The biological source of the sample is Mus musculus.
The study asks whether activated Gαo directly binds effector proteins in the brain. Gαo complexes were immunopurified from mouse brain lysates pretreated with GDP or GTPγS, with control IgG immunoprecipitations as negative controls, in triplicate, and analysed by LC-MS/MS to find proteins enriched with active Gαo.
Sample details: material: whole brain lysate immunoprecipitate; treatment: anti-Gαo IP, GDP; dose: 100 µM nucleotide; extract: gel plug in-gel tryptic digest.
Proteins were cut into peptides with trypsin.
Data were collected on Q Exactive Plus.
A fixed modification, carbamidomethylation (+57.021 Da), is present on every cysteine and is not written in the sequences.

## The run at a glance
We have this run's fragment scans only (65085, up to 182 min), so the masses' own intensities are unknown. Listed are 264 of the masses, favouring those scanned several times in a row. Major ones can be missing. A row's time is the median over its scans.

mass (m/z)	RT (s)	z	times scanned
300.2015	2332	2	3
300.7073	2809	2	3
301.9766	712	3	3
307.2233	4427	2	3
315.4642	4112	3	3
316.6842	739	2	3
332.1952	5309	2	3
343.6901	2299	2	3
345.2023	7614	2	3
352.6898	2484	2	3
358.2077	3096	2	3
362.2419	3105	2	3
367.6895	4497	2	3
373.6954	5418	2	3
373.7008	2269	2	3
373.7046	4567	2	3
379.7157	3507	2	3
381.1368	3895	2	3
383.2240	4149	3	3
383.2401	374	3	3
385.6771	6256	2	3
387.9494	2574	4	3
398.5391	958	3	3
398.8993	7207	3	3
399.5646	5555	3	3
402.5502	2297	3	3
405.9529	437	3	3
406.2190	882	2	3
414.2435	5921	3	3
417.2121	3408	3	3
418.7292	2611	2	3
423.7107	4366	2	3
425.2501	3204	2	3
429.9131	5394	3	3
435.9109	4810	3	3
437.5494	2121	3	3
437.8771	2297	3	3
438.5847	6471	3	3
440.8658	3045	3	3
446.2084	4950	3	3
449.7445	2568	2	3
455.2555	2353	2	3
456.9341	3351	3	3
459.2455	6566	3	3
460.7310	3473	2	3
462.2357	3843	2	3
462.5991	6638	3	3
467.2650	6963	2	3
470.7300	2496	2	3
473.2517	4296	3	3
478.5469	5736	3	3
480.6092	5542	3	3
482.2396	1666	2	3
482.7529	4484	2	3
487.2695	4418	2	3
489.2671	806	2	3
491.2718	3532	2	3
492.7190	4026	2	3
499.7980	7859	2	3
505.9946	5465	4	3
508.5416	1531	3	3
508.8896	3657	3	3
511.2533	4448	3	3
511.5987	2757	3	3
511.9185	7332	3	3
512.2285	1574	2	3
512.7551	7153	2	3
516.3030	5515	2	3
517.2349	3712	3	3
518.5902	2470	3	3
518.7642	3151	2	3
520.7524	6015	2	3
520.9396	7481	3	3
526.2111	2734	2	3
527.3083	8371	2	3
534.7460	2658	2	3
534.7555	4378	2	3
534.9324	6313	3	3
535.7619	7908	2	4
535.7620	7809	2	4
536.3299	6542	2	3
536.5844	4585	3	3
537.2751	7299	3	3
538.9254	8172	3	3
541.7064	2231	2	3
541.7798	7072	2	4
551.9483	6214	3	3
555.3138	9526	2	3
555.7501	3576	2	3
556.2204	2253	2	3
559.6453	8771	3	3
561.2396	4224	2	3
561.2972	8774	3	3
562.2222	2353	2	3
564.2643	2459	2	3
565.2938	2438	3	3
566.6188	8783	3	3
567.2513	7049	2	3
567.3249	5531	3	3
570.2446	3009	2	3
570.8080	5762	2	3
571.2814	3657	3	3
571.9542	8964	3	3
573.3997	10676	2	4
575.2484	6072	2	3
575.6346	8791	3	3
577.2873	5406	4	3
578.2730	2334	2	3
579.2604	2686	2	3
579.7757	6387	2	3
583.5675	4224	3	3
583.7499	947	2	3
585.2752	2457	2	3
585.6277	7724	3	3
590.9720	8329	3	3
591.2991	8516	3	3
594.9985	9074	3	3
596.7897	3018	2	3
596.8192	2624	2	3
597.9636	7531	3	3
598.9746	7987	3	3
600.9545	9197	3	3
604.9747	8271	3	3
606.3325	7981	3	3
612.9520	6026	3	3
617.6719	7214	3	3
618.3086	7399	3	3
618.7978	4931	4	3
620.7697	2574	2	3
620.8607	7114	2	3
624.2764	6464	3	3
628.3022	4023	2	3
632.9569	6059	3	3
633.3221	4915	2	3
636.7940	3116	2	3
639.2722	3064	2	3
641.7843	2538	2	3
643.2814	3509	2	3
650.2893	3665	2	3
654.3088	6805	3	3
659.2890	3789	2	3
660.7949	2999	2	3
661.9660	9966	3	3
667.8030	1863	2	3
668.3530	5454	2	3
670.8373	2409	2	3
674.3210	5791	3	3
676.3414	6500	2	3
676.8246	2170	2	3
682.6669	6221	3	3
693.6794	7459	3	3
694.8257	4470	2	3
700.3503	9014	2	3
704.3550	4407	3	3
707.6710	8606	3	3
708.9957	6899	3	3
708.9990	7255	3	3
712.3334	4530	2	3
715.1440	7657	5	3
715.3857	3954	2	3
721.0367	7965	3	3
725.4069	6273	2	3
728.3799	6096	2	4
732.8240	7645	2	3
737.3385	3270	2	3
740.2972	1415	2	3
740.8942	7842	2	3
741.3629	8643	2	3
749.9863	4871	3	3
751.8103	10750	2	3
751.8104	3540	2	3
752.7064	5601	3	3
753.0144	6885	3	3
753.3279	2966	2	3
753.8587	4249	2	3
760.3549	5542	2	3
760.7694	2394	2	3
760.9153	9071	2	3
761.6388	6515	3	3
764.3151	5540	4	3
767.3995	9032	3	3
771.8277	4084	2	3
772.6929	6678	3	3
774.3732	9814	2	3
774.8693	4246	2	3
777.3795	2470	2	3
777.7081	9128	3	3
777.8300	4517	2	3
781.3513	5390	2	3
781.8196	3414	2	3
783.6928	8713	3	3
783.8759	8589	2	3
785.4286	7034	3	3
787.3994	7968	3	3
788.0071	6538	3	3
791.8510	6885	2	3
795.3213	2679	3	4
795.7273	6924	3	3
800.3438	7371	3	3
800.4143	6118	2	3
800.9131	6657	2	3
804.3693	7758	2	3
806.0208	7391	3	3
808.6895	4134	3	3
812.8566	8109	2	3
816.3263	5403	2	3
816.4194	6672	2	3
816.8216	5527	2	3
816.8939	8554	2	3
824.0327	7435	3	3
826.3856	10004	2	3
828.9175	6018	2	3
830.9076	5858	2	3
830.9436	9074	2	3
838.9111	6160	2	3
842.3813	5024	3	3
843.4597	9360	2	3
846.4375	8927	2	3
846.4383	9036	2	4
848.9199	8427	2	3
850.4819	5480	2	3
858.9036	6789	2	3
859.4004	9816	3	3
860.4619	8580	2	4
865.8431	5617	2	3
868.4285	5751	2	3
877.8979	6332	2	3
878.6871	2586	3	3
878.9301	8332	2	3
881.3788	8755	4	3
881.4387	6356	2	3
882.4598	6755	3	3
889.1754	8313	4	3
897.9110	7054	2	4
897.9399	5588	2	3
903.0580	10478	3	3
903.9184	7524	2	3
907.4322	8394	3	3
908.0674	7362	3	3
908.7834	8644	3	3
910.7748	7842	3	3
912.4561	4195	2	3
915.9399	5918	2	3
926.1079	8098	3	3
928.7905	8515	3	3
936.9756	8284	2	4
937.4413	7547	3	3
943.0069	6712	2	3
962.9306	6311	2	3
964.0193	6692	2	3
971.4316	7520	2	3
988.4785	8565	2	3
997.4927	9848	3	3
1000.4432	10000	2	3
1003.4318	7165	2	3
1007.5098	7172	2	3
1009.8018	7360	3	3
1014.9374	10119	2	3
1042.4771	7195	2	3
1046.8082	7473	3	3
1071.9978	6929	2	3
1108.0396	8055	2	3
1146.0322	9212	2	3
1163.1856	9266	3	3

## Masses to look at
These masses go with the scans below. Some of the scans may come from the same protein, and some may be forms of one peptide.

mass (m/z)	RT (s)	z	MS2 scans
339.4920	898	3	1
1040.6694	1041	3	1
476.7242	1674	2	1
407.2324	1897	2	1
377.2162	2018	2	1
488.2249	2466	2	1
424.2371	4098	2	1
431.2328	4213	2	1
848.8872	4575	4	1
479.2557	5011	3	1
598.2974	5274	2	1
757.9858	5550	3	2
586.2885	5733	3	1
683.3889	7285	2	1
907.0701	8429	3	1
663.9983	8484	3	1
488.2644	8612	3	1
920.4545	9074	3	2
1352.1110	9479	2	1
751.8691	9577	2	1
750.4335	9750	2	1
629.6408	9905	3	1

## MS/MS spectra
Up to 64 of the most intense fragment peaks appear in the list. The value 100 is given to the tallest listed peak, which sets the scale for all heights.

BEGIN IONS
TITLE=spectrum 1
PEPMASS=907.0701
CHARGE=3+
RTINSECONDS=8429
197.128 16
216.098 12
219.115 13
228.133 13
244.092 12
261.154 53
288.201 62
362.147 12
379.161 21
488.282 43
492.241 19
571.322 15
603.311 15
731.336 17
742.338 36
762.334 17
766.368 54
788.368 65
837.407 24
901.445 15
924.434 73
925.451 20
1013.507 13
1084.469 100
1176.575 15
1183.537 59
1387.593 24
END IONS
Best candidate: YTNLSYIGEGAYGM[Oxidation]VCSAYDNLNK
Conf.: 99%
Protein: Mitogen-activated protein kinase 1 (Mapk1, P63085)
Fragment assignments: 216.098 int. TN; 228.133 int. NL; 244.092 int. GEG; 261.154 y2; 379.161 b3; 488.282 y4; 492.241 b4; 603.311 y5; 742.338 b6; 766.368 y6; 837.407 y7; 924.434 y8; 1084.469 y9; 1183.537 y10; 1387.593 y12

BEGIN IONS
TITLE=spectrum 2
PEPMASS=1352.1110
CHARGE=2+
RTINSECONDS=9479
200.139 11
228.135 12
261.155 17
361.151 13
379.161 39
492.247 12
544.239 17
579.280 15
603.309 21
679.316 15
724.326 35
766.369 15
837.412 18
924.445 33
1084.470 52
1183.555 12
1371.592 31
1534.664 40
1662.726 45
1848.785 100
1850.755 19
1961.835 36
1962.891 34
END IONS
Against scan 1, this peptide measures about 15.98 Da lighter. Shared peaks include scan 1's b4, y2, y5, y6, y7, y8, y9 and y10. Shifted by that mass: that scan's y12 to 1371.592.
Best candidate: YTNLSYIGEGAYGMVCSAYDNLNK
Conf.: 99%
Protein: Mitogen-activated protein kinase 1 (Mapk1, P63085)
Fragment assignments: 200.139 int. NL-CO; 228.135 int. NL; 261.155 y2; 361.151 b3-H2O; 379.161 b3; 492.247 b4; 579.280 b5; 603.309 y5; 724.326 b6-H2O; 766.369 y6; 837.412 y7; 924.445 y8; 1084.470 y9; 1183.555 y10; 1371.592 y12; 1534.664 y13; 1662.726 y15; 1848.785 y17

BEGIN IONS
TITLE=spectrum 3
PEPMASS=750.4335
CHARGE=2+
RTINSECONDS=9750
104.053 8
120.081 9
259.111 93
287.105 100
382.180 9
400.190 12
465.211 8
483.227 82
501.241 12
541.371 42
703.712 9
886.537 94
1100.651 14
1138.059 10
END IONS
Best candidate: [Delta:H(2)C(2)]-EMLTLPTFPVVVK
Conf.: 40%
Protein: Synapsin-2 (Syn2, Q64332), if the peptide is right
Fragment assignments: 104.053 imm(M); 120.081 imm(F); 259.111 a2; 287.105 b2; 382.180 b3-H2O; 400.190 b3; 483.227 b4-H2O; 501.241 b4; 541.371 y5; 886.537 y8

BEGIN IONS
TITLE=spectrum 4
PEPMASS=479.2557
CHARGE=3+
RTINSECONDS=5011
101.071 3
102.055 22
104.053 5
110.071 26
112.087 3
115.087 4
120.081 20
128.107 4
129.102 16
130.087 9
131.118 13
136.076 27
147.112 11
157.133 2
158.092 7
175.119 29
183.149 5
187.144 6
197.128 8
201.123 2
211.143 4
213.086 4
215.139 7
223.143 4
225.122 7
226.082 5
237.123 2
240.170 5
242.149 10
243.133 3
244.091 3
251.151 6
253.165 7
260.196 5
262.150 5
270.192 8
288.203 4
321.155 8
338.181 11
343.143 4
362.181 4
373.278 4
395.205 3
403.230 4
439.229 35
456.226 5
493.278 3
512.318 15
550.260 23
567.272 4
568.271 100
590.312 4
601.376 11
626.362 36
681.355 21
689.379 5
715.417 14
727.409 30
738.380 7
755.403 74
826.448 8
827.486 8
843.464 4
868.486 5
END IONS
Best candidate: ENLNPLESPPAVR
Conf.: 25%
Runners-up: ENLNLPESPPAVR 25%
The order of two neighbouring residues is in doubt.
Fragment assignments (first sequence): 102.055 a1; 112.087 imm(R-NH3); 158.092 y1-NH3; 175.119 y1; 183.149 int. PL-CO; 211.143 int. PL; 215.139 int. LE-CO; 225.122 int. LE-H2O; 226.082 b2-H2O; 243.133 int. LE; 244.091 b2; 439.229 int. NLNP; 550.260 b5-H2O; 568.271 b5; 626.362 y6; 681.355 b6; 738.380 y7-NH3; 755.403 y7; 868.486 y8

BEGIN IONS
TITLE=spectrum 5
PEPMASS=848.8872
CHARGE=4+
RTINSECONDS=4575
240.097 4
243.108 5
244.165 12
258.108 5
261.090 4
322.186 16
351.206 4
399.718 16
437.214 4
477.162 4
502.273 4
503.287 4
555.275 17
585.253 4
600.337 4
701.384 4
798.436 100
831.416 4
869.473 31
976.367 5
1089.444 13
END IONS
Best candidate: SEMENQEQIEESKEQESSSGGSLAPTVQEPK
Conf.: 90%
Protein: Protein disulfide-isomerase TMX3 (Tmx3, Q8BXZ1)
Fragment assignments: 240.097 int. QE-H2O; 243.108 int. NQ; 244.165 y2; 258.108 int. QE; 261.090 int. EM; 399.718 y7^2+; 477.162 b4; 555.275 int. PTVQE; 600.337 y5; 701.384 y6; 798.436 y7; 869.473 y8; 976.367 b8; 1089.444 b9

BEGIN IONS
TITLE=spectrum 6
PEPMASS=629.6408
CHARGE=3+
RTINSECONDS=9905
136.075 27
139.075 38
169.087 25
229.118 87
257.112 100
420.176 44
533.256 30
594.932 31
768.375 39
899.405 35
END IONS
Best candidate: [Acetyl]-DVYIVQDLMETDLYK
Conf.: 40%
Protein: Mitogen-activated protein kinase 1 (Mapk1, P63085) (or a close relative), if the peptide is right
Fragment assignments: 136.075 imm(Y); 229.118 a2; 257.112 b2; 420.176 b3; 533.256 b4; 768.375 y6

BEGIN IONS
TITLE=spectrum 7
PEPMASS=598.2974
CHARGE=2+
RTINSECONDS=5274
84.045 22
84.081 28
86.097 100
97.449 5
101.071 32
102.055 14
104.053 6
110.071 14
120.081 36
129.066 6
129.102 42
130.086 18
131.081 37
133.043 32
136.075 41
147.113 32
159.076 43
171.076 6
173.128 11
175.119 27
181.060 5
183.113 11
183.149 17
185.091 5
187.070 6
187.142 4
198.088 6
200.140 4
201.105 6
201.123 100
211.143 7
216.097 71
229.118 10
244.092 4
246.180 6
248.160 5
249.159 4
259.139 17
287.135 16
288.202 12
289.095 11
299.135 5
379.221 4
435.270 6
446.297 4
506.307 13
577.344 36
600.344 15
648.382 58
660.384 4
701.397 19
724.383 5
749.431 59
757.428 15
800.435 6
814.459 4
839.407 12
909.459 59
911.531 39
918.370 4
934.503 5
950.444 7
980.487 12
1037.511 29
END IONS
Best candidate: SAGACTAAAFLR
Conf.: 99%
Protein: Cytosol aminopeptidase (Lap3, Q9CPY7)
Fragment assignments: 86.097 imm(L/I); 101.071 int. AG-CO; 120.081 imm(F); 129.066 int. AG; 131.081 a2; 133.043 imm(C(cam)); 159.076 b2; 175.119 y1; 198.088 b3-H2O; 216.097 b3; 259.139 a4; 287.135 b4; 288.202 y2; 289.095 int. GAC; 435.270 y3; 506.307 y4; 577.344 y5; 648.382 y6; 749.431 y7; 909.459 y8; 980.487 y9; 1037.511 y10

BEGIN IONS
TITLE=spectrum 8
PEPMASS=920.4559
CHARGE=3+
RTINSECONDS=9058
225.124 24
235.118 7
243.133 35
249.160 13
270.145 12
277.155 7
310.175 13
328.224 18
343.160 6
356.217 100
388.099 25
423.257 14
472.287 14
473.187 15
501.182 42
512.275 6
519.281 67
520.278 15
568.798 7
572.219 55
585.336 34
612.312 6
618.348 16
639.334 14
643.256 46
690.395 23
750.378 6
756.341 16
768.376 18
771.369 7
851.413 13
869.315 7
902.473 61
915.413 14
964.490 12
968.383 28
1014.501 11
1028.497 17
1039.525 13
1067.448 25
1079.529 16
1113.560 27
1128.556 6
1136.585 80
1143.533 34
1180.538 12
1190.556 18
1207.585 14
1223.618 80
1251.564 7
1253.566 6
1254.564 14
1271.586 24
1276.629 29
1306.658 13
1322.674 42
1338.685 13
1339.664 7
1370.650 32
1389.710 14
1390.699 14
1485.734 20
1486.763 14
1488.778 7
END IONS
Best candidate: APTIEQMKDVYIVQDLM[Oxidation]ETDLYK
Conf.: 99%
Protein: Mitogen-activated protein kinase 1 (Mapk1, P63085)
Fragment assignments: 270.145 b3; 310.175 y2; 343.160 int. VQD; 423.257 y3; 512.275 b5; 520.278 y4-H2O; 639.334 y5; 750.378 y6-H2O; 768.376 y6; 771.369 b7; 851.413 y7-CH4SO; 915.413 y7; 1014.501 b9; 1028.497 y8; 1079.529 y9-CH4SO; 1113.560 b10; 1143.533 y9; 1180.538 y19-NH3^2+; 1207.585 y10-CH4SO; 1253.566 y10-H2O; 1254.564 y10-NH3; 1271.586 y10; 1276.629 b11; 1306.658 y11-CH4SO; 1370.650 y11; 1389.710 b12; 1488.778 b13

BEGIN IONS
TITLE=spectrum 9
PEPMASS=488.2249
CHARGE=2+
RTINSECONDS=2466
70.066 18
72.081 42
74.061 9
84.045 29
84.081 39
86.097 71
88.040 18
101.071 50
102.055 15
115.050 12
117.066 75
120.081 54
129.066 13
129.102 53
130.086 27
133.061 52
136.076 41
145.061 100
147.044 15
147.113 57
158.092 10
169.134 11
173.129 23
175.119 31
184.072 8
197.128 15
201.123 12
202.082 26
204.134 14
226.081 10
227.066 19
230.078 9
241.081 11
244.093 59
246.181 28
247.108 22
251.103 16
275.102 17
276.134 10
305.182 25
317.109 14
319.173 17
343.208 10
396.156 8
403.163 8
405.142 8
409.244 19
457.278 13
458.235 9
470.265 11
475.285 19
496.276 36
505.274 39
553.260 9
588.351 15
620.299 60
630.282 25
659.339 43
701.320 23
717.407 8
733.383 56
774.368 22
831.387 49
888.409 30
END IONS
Best candidate: SGGDYSYVK
Conf.: 99%
Protein: Large neutral amino acids transporter small subunit 2 (Slc7a8, Q9QXW9)
Fragment assignments: 72.081 imm(V); 84.081 imm(K-NH3); 88.040 imm(D); 117.066 a2; 129.102 y1-H2O; 130.086 y1-NH3; 136.076 imm(Y); 145.061 b2; 147.113 y1; 184.072 b3-H2O; 202.082 b3; 230.078 int. GGD; 246.181 y2; 317.109 b4; 409.244 y3; 496.276 y4; 659.339 y5; 774.368 y6; 831.387 y7; 888.409 y8

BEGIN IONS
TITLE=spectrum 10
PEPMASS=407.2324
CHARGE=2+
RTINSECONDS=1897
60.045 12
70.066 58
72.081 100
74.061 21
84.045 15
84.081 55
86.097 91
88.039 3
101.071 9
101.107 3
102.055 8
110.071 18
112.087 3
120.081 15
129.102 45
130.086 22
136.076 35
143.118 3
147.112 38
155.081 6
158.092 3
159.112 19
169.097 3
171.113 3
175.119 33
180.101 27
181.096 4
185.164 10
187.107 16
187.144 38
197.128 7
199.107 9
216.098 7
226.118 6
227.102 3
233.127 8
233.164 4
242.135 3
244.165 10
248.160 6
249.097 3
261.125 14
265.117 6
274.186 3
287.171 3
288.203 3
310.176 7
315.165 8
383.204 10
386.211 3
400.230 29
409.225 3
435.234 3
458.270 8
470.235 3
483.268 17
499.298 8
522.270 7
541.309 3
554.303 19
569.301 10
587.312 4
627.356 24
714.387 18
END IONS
Best candidate: VSGAVPGAR
Conf.: 99%
Protein: Kelch domain-containing protein 3 (Klhdc3, A0A0R4J0W0)
Fragment assignments: 60.045 imm(S); 70.066 imm(P); 72.081 imm(V); 112.087 imm(R-NH3); 158.092 y1-NH3; 159.112 a2; 169.097 b2-H2O; 175.119 y1; 187.107 b2; 216.098 int. SGA; 226.118 b3-H2O; 287.171 a4; 315.165 b4; 383.204 y4-NH3; 400.230 y4; 499.298 y5; 627.356 y7; 714.387 y8

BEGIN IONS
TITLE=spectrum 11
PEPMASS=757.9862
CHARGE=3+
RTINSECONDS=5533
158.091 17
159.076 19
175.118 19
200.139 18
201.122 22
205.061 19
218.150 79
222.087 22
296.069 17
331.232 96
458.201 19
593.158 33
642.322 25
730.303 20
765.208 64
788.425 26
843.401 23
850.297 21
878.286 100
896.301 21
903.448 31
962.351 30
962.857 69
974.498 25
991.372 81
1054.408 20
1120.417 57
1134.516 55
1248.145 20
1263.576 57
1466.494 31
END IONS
Best candidate: no peptide assigned

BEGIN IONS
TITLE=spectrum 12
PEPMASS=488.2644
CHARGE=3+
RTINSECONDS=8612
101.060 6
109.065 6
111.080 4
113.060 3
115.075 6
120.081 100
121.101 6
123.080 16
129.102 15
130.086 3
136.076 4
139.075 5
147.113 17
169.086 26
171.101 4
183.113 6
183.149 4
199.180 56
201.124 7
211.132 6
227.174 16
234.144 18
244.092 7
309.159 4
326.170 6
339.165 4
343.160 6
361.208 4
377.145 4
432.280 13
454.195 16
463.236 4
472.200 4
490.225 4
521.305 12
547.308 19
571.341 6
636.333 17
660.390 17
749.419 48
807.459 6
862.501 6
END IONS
Best candidate: EVQDLAFLDVVSK
Conf.: 99%
Protein: Rap1 GTPase-GDP dissociation stimulator 1 (Rap1gds1, E9Q912)
Fragment assignments: 109.065 y2-NH3^2+; 120.081 imm(F); 129.102 y1-H2O; 130.086 y1-NH3; 147.113 y1; 201.124 a2; 234.144 y2; 244.092 int. QD; 339.165 b3-H2O; 343.160 int. VQD; 432.280 y4; 454.195 b4-H2O; 472.200 b4; 547.308 y5; 660.390 y6; 807.459 y7

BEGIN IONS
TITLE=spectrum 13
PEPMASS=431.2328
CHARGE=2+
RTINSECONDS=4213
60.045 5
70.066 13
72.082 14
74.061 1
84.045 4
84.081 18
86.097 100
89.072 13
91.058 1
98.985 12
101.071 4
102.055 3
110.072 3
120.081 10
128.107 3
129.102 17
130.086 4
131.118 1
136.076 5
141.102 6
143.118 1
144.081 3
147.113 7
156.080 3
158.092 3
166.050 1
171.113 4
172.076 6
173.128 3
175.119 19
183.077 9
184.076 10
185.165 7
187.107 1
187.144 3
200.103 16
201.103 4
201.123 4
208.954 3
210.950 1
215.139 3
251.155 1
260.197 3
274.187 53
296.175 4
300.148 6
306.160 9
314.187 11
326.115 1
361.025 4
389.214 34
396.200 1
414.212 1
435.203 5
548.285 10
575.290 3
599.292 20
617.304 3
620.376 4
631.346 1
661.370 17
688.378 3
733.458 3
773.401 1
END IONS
Best candidate: KQGLEMR
Conf.: 95%
Protein: Fibrous sheath-interacting protein 1 (Fsip1, Q9D3V5)
Fragment assignments: 84.045 imm(E-H2O); 84.081 imm(K-NH3); 86.097 imm(L/I); 101.071 imm(Q); 102.055 imm(E); 158.092 y1-NH3; 175.119 y1; 296.175 b3-H2O; 306.160 y2; 435.203 y3; 548.285 y4

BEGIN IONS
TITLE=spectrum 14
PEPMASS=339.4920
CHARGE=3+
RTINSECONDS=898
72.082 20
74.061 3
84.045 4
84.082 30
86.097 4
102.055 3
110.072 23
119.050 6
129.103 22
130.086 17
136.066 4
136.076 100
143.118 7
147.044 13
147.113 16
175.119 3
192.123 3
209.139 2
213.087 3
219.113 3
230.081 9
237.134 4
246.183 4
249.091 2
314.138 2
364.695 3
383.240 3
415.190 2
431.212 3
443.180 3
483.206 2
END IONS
Best candidate: YM[Oxidation]EGHHVK
Conf.: 80%
Protein: Mitochondrial import inner membrane translocase subunit TIM50 (Timm50, Q9D880), if the peptide is right
Fragment assignments: 72.082 imm(V); 74.061 y1^2+; 84.045 imm(E-H2O); 84.082 imm(K-NH3); 102.055 imm(E); 110.072 imm(H); 129.103 y1-H2O; 130.086 y1-NH3; 136.076 imm(Y); 147.113 y1; 192.123 y3^2+; 209.139 int. HV-CO; 237.134 int. HV; 246.183 y2; 383.240 y3; 431.212 int. GHHV

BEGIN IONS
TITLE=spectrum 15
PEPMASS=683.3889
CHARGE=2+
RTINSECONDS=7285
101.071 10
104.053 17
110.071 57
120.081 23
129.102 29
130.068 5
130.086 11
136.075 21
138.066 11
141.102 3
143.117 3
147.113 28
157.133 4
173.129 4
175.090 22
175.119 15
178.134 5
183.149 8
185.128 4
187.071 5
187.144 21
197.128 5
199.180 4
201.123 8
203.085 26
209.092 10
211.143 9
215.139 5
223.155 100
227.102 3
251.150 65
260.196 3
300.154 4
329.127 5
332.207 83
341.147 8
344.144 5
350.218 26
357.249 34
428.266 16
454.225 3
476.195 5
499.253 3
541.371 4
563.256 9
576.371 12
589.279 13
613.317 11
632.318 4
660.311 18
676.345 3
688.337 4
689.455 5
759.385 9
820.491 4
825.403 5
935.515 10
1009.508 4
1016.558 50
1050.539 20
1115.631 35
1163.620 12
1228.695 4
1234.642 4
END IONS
Best candidate: HIVPACFLAPLK
Conf.: 99%
Protein: Exportin-T (Xpot, Q9CRT8)
Fragment assignments: 110.071 imm(H); 120.081 imm(F); 129.102 y1-H2O; 130.086 y1-NH3; 147.113 y1; 157.133 int. LA-CO; 183.149 int. PL-CO; 185.128 int. LA; 197.128 int. VP; 211.143 int. PL; 223.155 a2; 251.150 b2; 260.196 y2; 329.127 int. PAC; 332.207 b3-H2O; 350.218 b3; 357.249 y3; 476.195 int. PACF; 541.371 y5; 589.279 int. PACFL; 825.403 b7; 1016.558 y9; 1115.631 y10

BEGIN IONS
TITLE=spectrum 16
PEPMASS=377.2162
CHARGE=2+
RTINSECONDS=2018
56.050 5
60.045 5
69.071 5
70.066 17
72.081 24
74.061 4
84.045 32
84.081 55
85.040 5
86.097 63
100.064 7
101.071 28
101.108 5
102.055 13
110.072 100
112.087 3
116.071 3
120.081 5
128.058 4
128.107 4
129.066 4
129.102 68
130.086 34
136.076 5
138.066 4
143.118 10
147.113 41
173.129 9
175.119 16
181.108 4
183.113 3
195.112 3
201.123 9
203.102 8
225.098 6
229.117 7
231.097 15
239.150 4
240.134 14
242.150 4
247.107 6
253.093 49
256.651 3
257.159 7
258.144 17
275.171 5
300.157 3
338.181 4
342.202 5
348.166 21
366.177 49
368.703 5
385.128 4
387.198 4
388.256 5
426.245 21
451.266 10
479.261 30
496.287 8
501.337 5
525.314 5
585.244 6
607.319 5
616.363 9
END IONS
Best candidate: GPPNIAGK
Conf.: 80%
Protein: Oxygen-regulated protein 1 (Rp1, P56716), if the peptide is right
Fragment assignments: 70.066 imm(P); 84.081 imm(K-NH3); 86.097 imm(L/I); 101.108 imm(K); 129.102 y1-H2O; 130.086 y1-NH3; 147.113 y1; 242.150 int. IAG; 257.159 y3-H2O; 258.144 y3-NH3; 275.171 y3; 338.181 a4; 348.166 b4-H2O; 366.177 b4; 368.703 precursor-NH3^2+; 388.256 y4; 451.266 a5; 479.261 b5; 607.319 b7

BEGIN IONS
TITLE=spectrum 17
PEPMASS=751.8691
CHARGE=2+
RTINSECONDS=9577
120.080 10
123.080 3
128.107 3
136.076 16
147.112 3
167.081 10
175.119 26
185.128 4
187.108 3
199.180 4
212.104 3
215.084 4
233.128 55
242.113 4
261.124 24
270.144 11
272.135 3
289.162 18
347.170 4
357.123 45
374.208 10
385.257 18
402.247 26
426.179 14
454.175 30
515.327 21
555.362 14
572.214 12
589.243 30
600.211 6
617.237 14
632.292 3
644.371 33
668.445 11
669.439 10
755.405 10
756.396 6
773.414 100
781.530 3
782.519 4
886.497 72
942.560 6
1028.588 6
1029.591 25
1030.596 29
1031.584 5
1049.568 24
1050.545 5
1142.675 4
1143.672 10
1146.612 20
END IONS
Best candidate: [Gln->pyro-Glu]-QMNPYIEEILNR
Conf.: 99%
Protein: Exportin-T (Xpot, Q9CRT8)
Fragment assignments: 136.076 imm(Y); 175.119 y1; 212.104 int. NP; 215.084 a2; 233.128 int. PY-CO; 261.124 int. PY; 272.135 y2-NH3; 289.162 y2; 357.123 b3; 374.208 int. PYI; 402.247 y3; 426.179 a4; 454.175 b4; 515.327 y4; 589.243 a5; 600.211 b5-NH3; 617.237 b5; 632.292 int. PYIEE; 644.371 y5; 755.405 y6-H2O; 773.414 y6; 886.497 y7; 1049.568 y8; 1146.612 y9
Another precursor seems to contribute: VSTALSCLLGLPLR, charge 2, m/z 750.43; its peaks: 187.108 b2; 385.257 y3; 555.362 y5; 668.445 y6; 781.530 y7; 1028.588 y9

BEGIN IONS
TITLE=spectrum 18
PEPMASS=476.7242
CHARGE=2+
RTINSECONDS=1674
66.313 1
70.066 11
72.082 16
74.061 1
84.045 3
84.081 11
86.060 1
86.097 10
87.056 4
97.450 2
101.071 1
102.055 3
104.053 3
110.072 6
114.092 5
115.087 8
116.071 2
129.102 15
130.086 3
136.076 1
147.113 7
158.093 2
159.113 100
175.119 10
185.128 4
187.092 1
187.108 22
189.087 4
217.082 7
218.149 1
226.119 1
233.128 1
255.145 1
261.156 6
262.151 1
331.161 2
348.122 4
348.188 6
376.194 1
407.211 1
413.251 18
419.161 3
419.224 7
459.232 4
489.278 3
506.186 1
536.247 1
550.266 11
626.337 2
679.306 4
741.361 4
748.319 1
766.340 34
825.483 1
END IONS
Best candidate: SVSEMASNK
Conf.: 99%
Protein: 3',5'-cyclic-AMP phosphodiesterase 4D (Pde4d, Q01063)
Fragment assignments: 72.082 imm(V); 84.045 imm(E-H2O); 84.081 imm(K-NH3); 87.056 imm(N); 102.055 imm(E); 104.053 imm(M); 129.102 y1-H2O; 130.086 y1-NH3; 147.113 y1; 159.113 a2; 187.108 b2; 189.087 int. SE-CO; 217.082 int. SE; 261.156 y2; 331.161 y3-NH3; 348.122 int. SEM; 348.188 y3; 419.161 int. SEMA; 419.224 y4; 550.266 y5; 679.306 y6; 766.340 y7

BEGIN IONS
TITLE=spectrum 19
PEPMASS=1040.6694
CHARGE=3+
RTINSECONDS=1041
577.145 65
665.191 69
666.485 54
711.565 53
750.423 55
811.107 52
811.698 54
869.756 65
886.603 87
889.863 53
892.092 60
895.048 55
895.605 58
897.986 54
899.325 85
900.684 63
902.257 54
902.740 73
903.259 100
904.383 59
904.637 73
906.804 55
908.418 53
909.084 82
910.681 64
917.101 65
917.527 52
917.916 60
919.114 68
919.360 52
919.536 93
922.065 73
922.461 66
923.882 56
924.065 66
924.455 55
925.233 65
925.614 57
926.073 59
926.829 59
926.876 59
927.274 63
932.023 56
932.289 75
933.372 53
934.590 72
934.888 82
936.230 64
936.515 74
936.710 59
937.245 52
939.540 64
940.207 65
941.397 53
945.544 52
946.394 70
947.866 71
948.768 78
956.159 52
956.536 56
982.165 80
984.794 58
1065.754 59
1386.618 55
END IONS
Best candidate: unknown

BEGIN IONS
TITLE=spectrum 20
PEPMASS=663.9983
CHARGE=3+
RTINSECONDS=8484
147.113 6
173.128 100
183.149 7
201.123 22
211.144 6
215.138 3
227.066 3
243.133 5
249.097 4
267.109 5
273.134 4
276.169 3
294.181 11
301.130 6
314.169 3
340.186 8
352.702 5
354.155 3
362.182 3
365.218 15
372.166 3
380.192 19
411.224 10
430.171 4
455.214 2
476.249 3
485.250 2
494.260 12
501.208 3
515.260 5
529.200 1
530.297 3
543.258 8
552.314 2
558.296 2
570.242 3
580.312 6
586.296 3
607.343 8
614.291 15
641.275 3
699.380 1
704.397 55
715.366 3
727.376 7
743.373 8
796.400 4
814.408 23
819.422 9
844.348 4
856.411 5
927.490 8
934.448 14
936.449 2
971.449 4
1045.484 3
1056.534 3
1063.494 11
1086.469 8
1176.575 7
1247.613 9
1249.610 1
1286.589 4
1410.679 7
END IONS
Best candidate: TVLEHYALEDDPLEAFK
Conf.: 99%
Protein: Mitochondrial import inner membrane translocase subunit TIM50 (Timm50, Q9D880)
Fragment assignments: 147.113 y1; 173.128 a2; 183.149 int. PL-CO; 201.123 b2; 211.144 int. PL; 215.138 int. LE-CO; 243.133 int. LE; 249.097 int. EH-H2O; 267.109 int. EH; 273.134 int. HY-CO; 276.169 y2-H2O; 294.181 y2; 301.130 int. HY; 314.169 int. ALE; 340.186 int. PLE; 352.702 y6^2+; 362.182 int. LEH-H2O; 365.218 y3; 372.166 int. HYA; 380.192 int. LEH; 411.224 int. PLEA; 430.171 int. EHY; 455.214 int. DPLE; 476.249 y4-H2O; 485.250 int. HYAL; 494.260 y4; 501.208 int. EHYA; 543.258 int. LEHY; 552.314 a5; 558.296 int. PLEAF; 580.312 b5; 607.343 y5; 704.397 y6; 743.373 b6; 796.400 b7-H2O; 814.408 b7; 819.422 y7; 927.490 b8; 934.448 y8; 936.449 y16-NH3^2+; 1045.484 y9-H2O; 1056.534 b9; 1063.494 y9; 1176.575 y10; 1247.613 y11; 1286.589 b11; 1410.679 y12

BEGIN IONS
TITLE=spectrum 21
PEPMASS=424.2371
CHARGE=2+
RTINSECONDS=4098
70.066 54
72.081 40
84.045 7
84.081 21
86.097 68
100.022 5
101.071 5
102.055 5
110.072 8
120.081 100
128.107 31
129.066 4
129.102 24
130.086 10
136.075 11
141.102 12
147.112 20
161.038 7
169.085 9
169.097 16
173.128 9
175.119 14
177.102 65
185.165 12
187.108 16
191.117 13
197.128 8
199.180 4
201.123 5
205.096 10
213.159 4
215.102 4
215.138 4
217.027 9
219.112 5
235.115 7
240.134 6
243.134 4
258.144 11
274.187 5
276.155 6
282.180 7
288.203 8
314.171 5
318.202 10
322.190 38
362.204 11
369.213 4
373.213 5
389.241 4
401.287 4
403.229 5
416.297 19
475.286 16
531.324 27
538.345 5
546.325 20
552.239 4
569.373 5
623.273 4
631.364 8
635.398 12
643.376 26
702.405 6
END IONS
Best candidate: GFPALSQK
Conf.: 80%
Protein: Numb-like protein (Numbl, O08919) (or a close relative), if the peptide is right
Fragment assignments: 70.066 imm(P); 84.045 imm(Q-NH3); 84.081 imm(K-NH3); 86.097 imm(L/I); 101.071 imm(Q); 120.081 imm(F); 129.102 y1-H2O; 130.086 y1-NH3; 141.102 int. PA-CO; 147.112 y1; 169.097 int. PA; 173.128 int. LS-CO; 177.102 a2; 201.123 int. LS; 205.096 b2; 258.144 y2-NH3; 282.180 int. PAL; 322.190 y6^2+; 362.204 y3; 369.213 int. PALS; 475.286 y4; 546.325 y5; 643.376 y6

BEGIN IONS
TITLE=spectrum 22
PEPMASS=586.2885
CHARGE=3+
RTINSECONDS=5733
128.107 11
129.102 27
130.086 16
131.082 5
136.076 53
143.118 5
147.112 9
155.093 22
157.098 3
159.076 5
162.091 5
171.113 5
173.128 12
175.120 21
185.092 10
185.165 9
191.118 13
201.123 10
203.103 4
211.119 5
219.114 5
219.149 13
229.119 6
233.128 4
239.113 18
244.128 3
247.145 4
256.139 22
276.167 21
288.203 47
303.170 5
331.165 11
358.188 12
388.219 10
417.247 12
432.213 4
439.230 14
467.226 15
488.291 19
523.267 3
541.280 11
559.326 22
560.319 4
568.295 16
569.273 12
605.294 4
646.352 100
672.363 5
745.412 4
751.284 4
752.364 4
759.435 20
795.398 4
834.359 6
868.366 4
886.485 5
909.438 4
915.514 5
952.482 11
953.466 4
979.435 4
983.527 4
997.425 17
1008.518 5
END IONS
Best candidate: no reliable match

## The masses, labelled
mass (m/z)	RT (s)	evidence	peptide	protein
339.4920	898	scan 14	YM[Oxidation]EGHHVK (uncertain)	Timm50, if the peptide is right
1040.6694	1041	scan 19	unlabelled	-
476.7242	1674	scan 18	SVSEMASNK	Pde4d
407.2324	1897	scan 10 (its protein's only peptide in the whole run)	VSGAVPGAR	Klhdc3 (rests on one peptide)
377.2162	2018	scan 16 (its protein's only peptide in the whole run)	GPPNIAGK (uncertain)	Rp1, if the peptide is right (rests on one peptide)
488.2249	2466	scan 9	SGGDYSYVK	Slc7a8
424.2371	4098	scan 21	GFPALSQK (uncertain)	Numbl (or a close relative), if the peptide is right
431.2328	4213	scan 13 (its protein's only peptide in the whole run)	KQGLEMR	Fsip1 (rests on one peptide)
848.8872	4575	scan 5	SEMENQEQIEESKEQESSSGGSLAPTVQEPK	Tmx3
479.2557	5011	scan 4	ENLNPLESPPAVR (only a guess)	-
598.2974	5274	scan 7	SAGACTAAAFLR	Lap3
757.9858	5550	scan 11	unlabelled	-
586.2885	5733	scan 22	unlabelled	-
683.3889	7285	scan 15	HIVPACFLAPLK	Xpot
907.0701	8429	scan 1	YTNLSYIGEGAYGM[Oxidation]VCSAYDNLNK	Mapk1
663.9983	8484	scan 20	TVLEHYALEDDPLEAFK	Timm50
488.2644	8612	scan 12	EVQDLAFLDVVSK	Rap1gds1
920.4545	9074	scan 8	APTIEQMKDVYIVQDLM[Oxidation]ETDLYK	Mapk1
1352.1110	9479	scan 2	YTNLSYIGEGAYGMVCSAYDNLNK	Mapk1
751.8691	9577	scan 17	[Gln->pyro-Glu]-QMNPYIEEILNR	Xpot
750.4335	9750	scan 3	[Delta:H(2)C(2)]-EMLTLPTFPVVVK (only a guess)	Syn2, if the peptide is right
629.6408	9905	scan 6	[Acetyl]-DVYIVQDLMETDLYK (only a guess)	Mapk1 (or a close relative), if the peptide is right

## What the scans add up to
- Scans 1, 2 and 8: 2 peptides of Mitogen-activated protein kinase 1 (Mapk1, P63085). These scans cover residues 23-46 and 90-112 of its 358 residues. Scan 6 may belong here too.
- Scans 15 and 17: 2 peptides of Exportin-T (Xpot, Q9CRT8). These scans cover residues 559-570 and 873-884 of its 963 residues.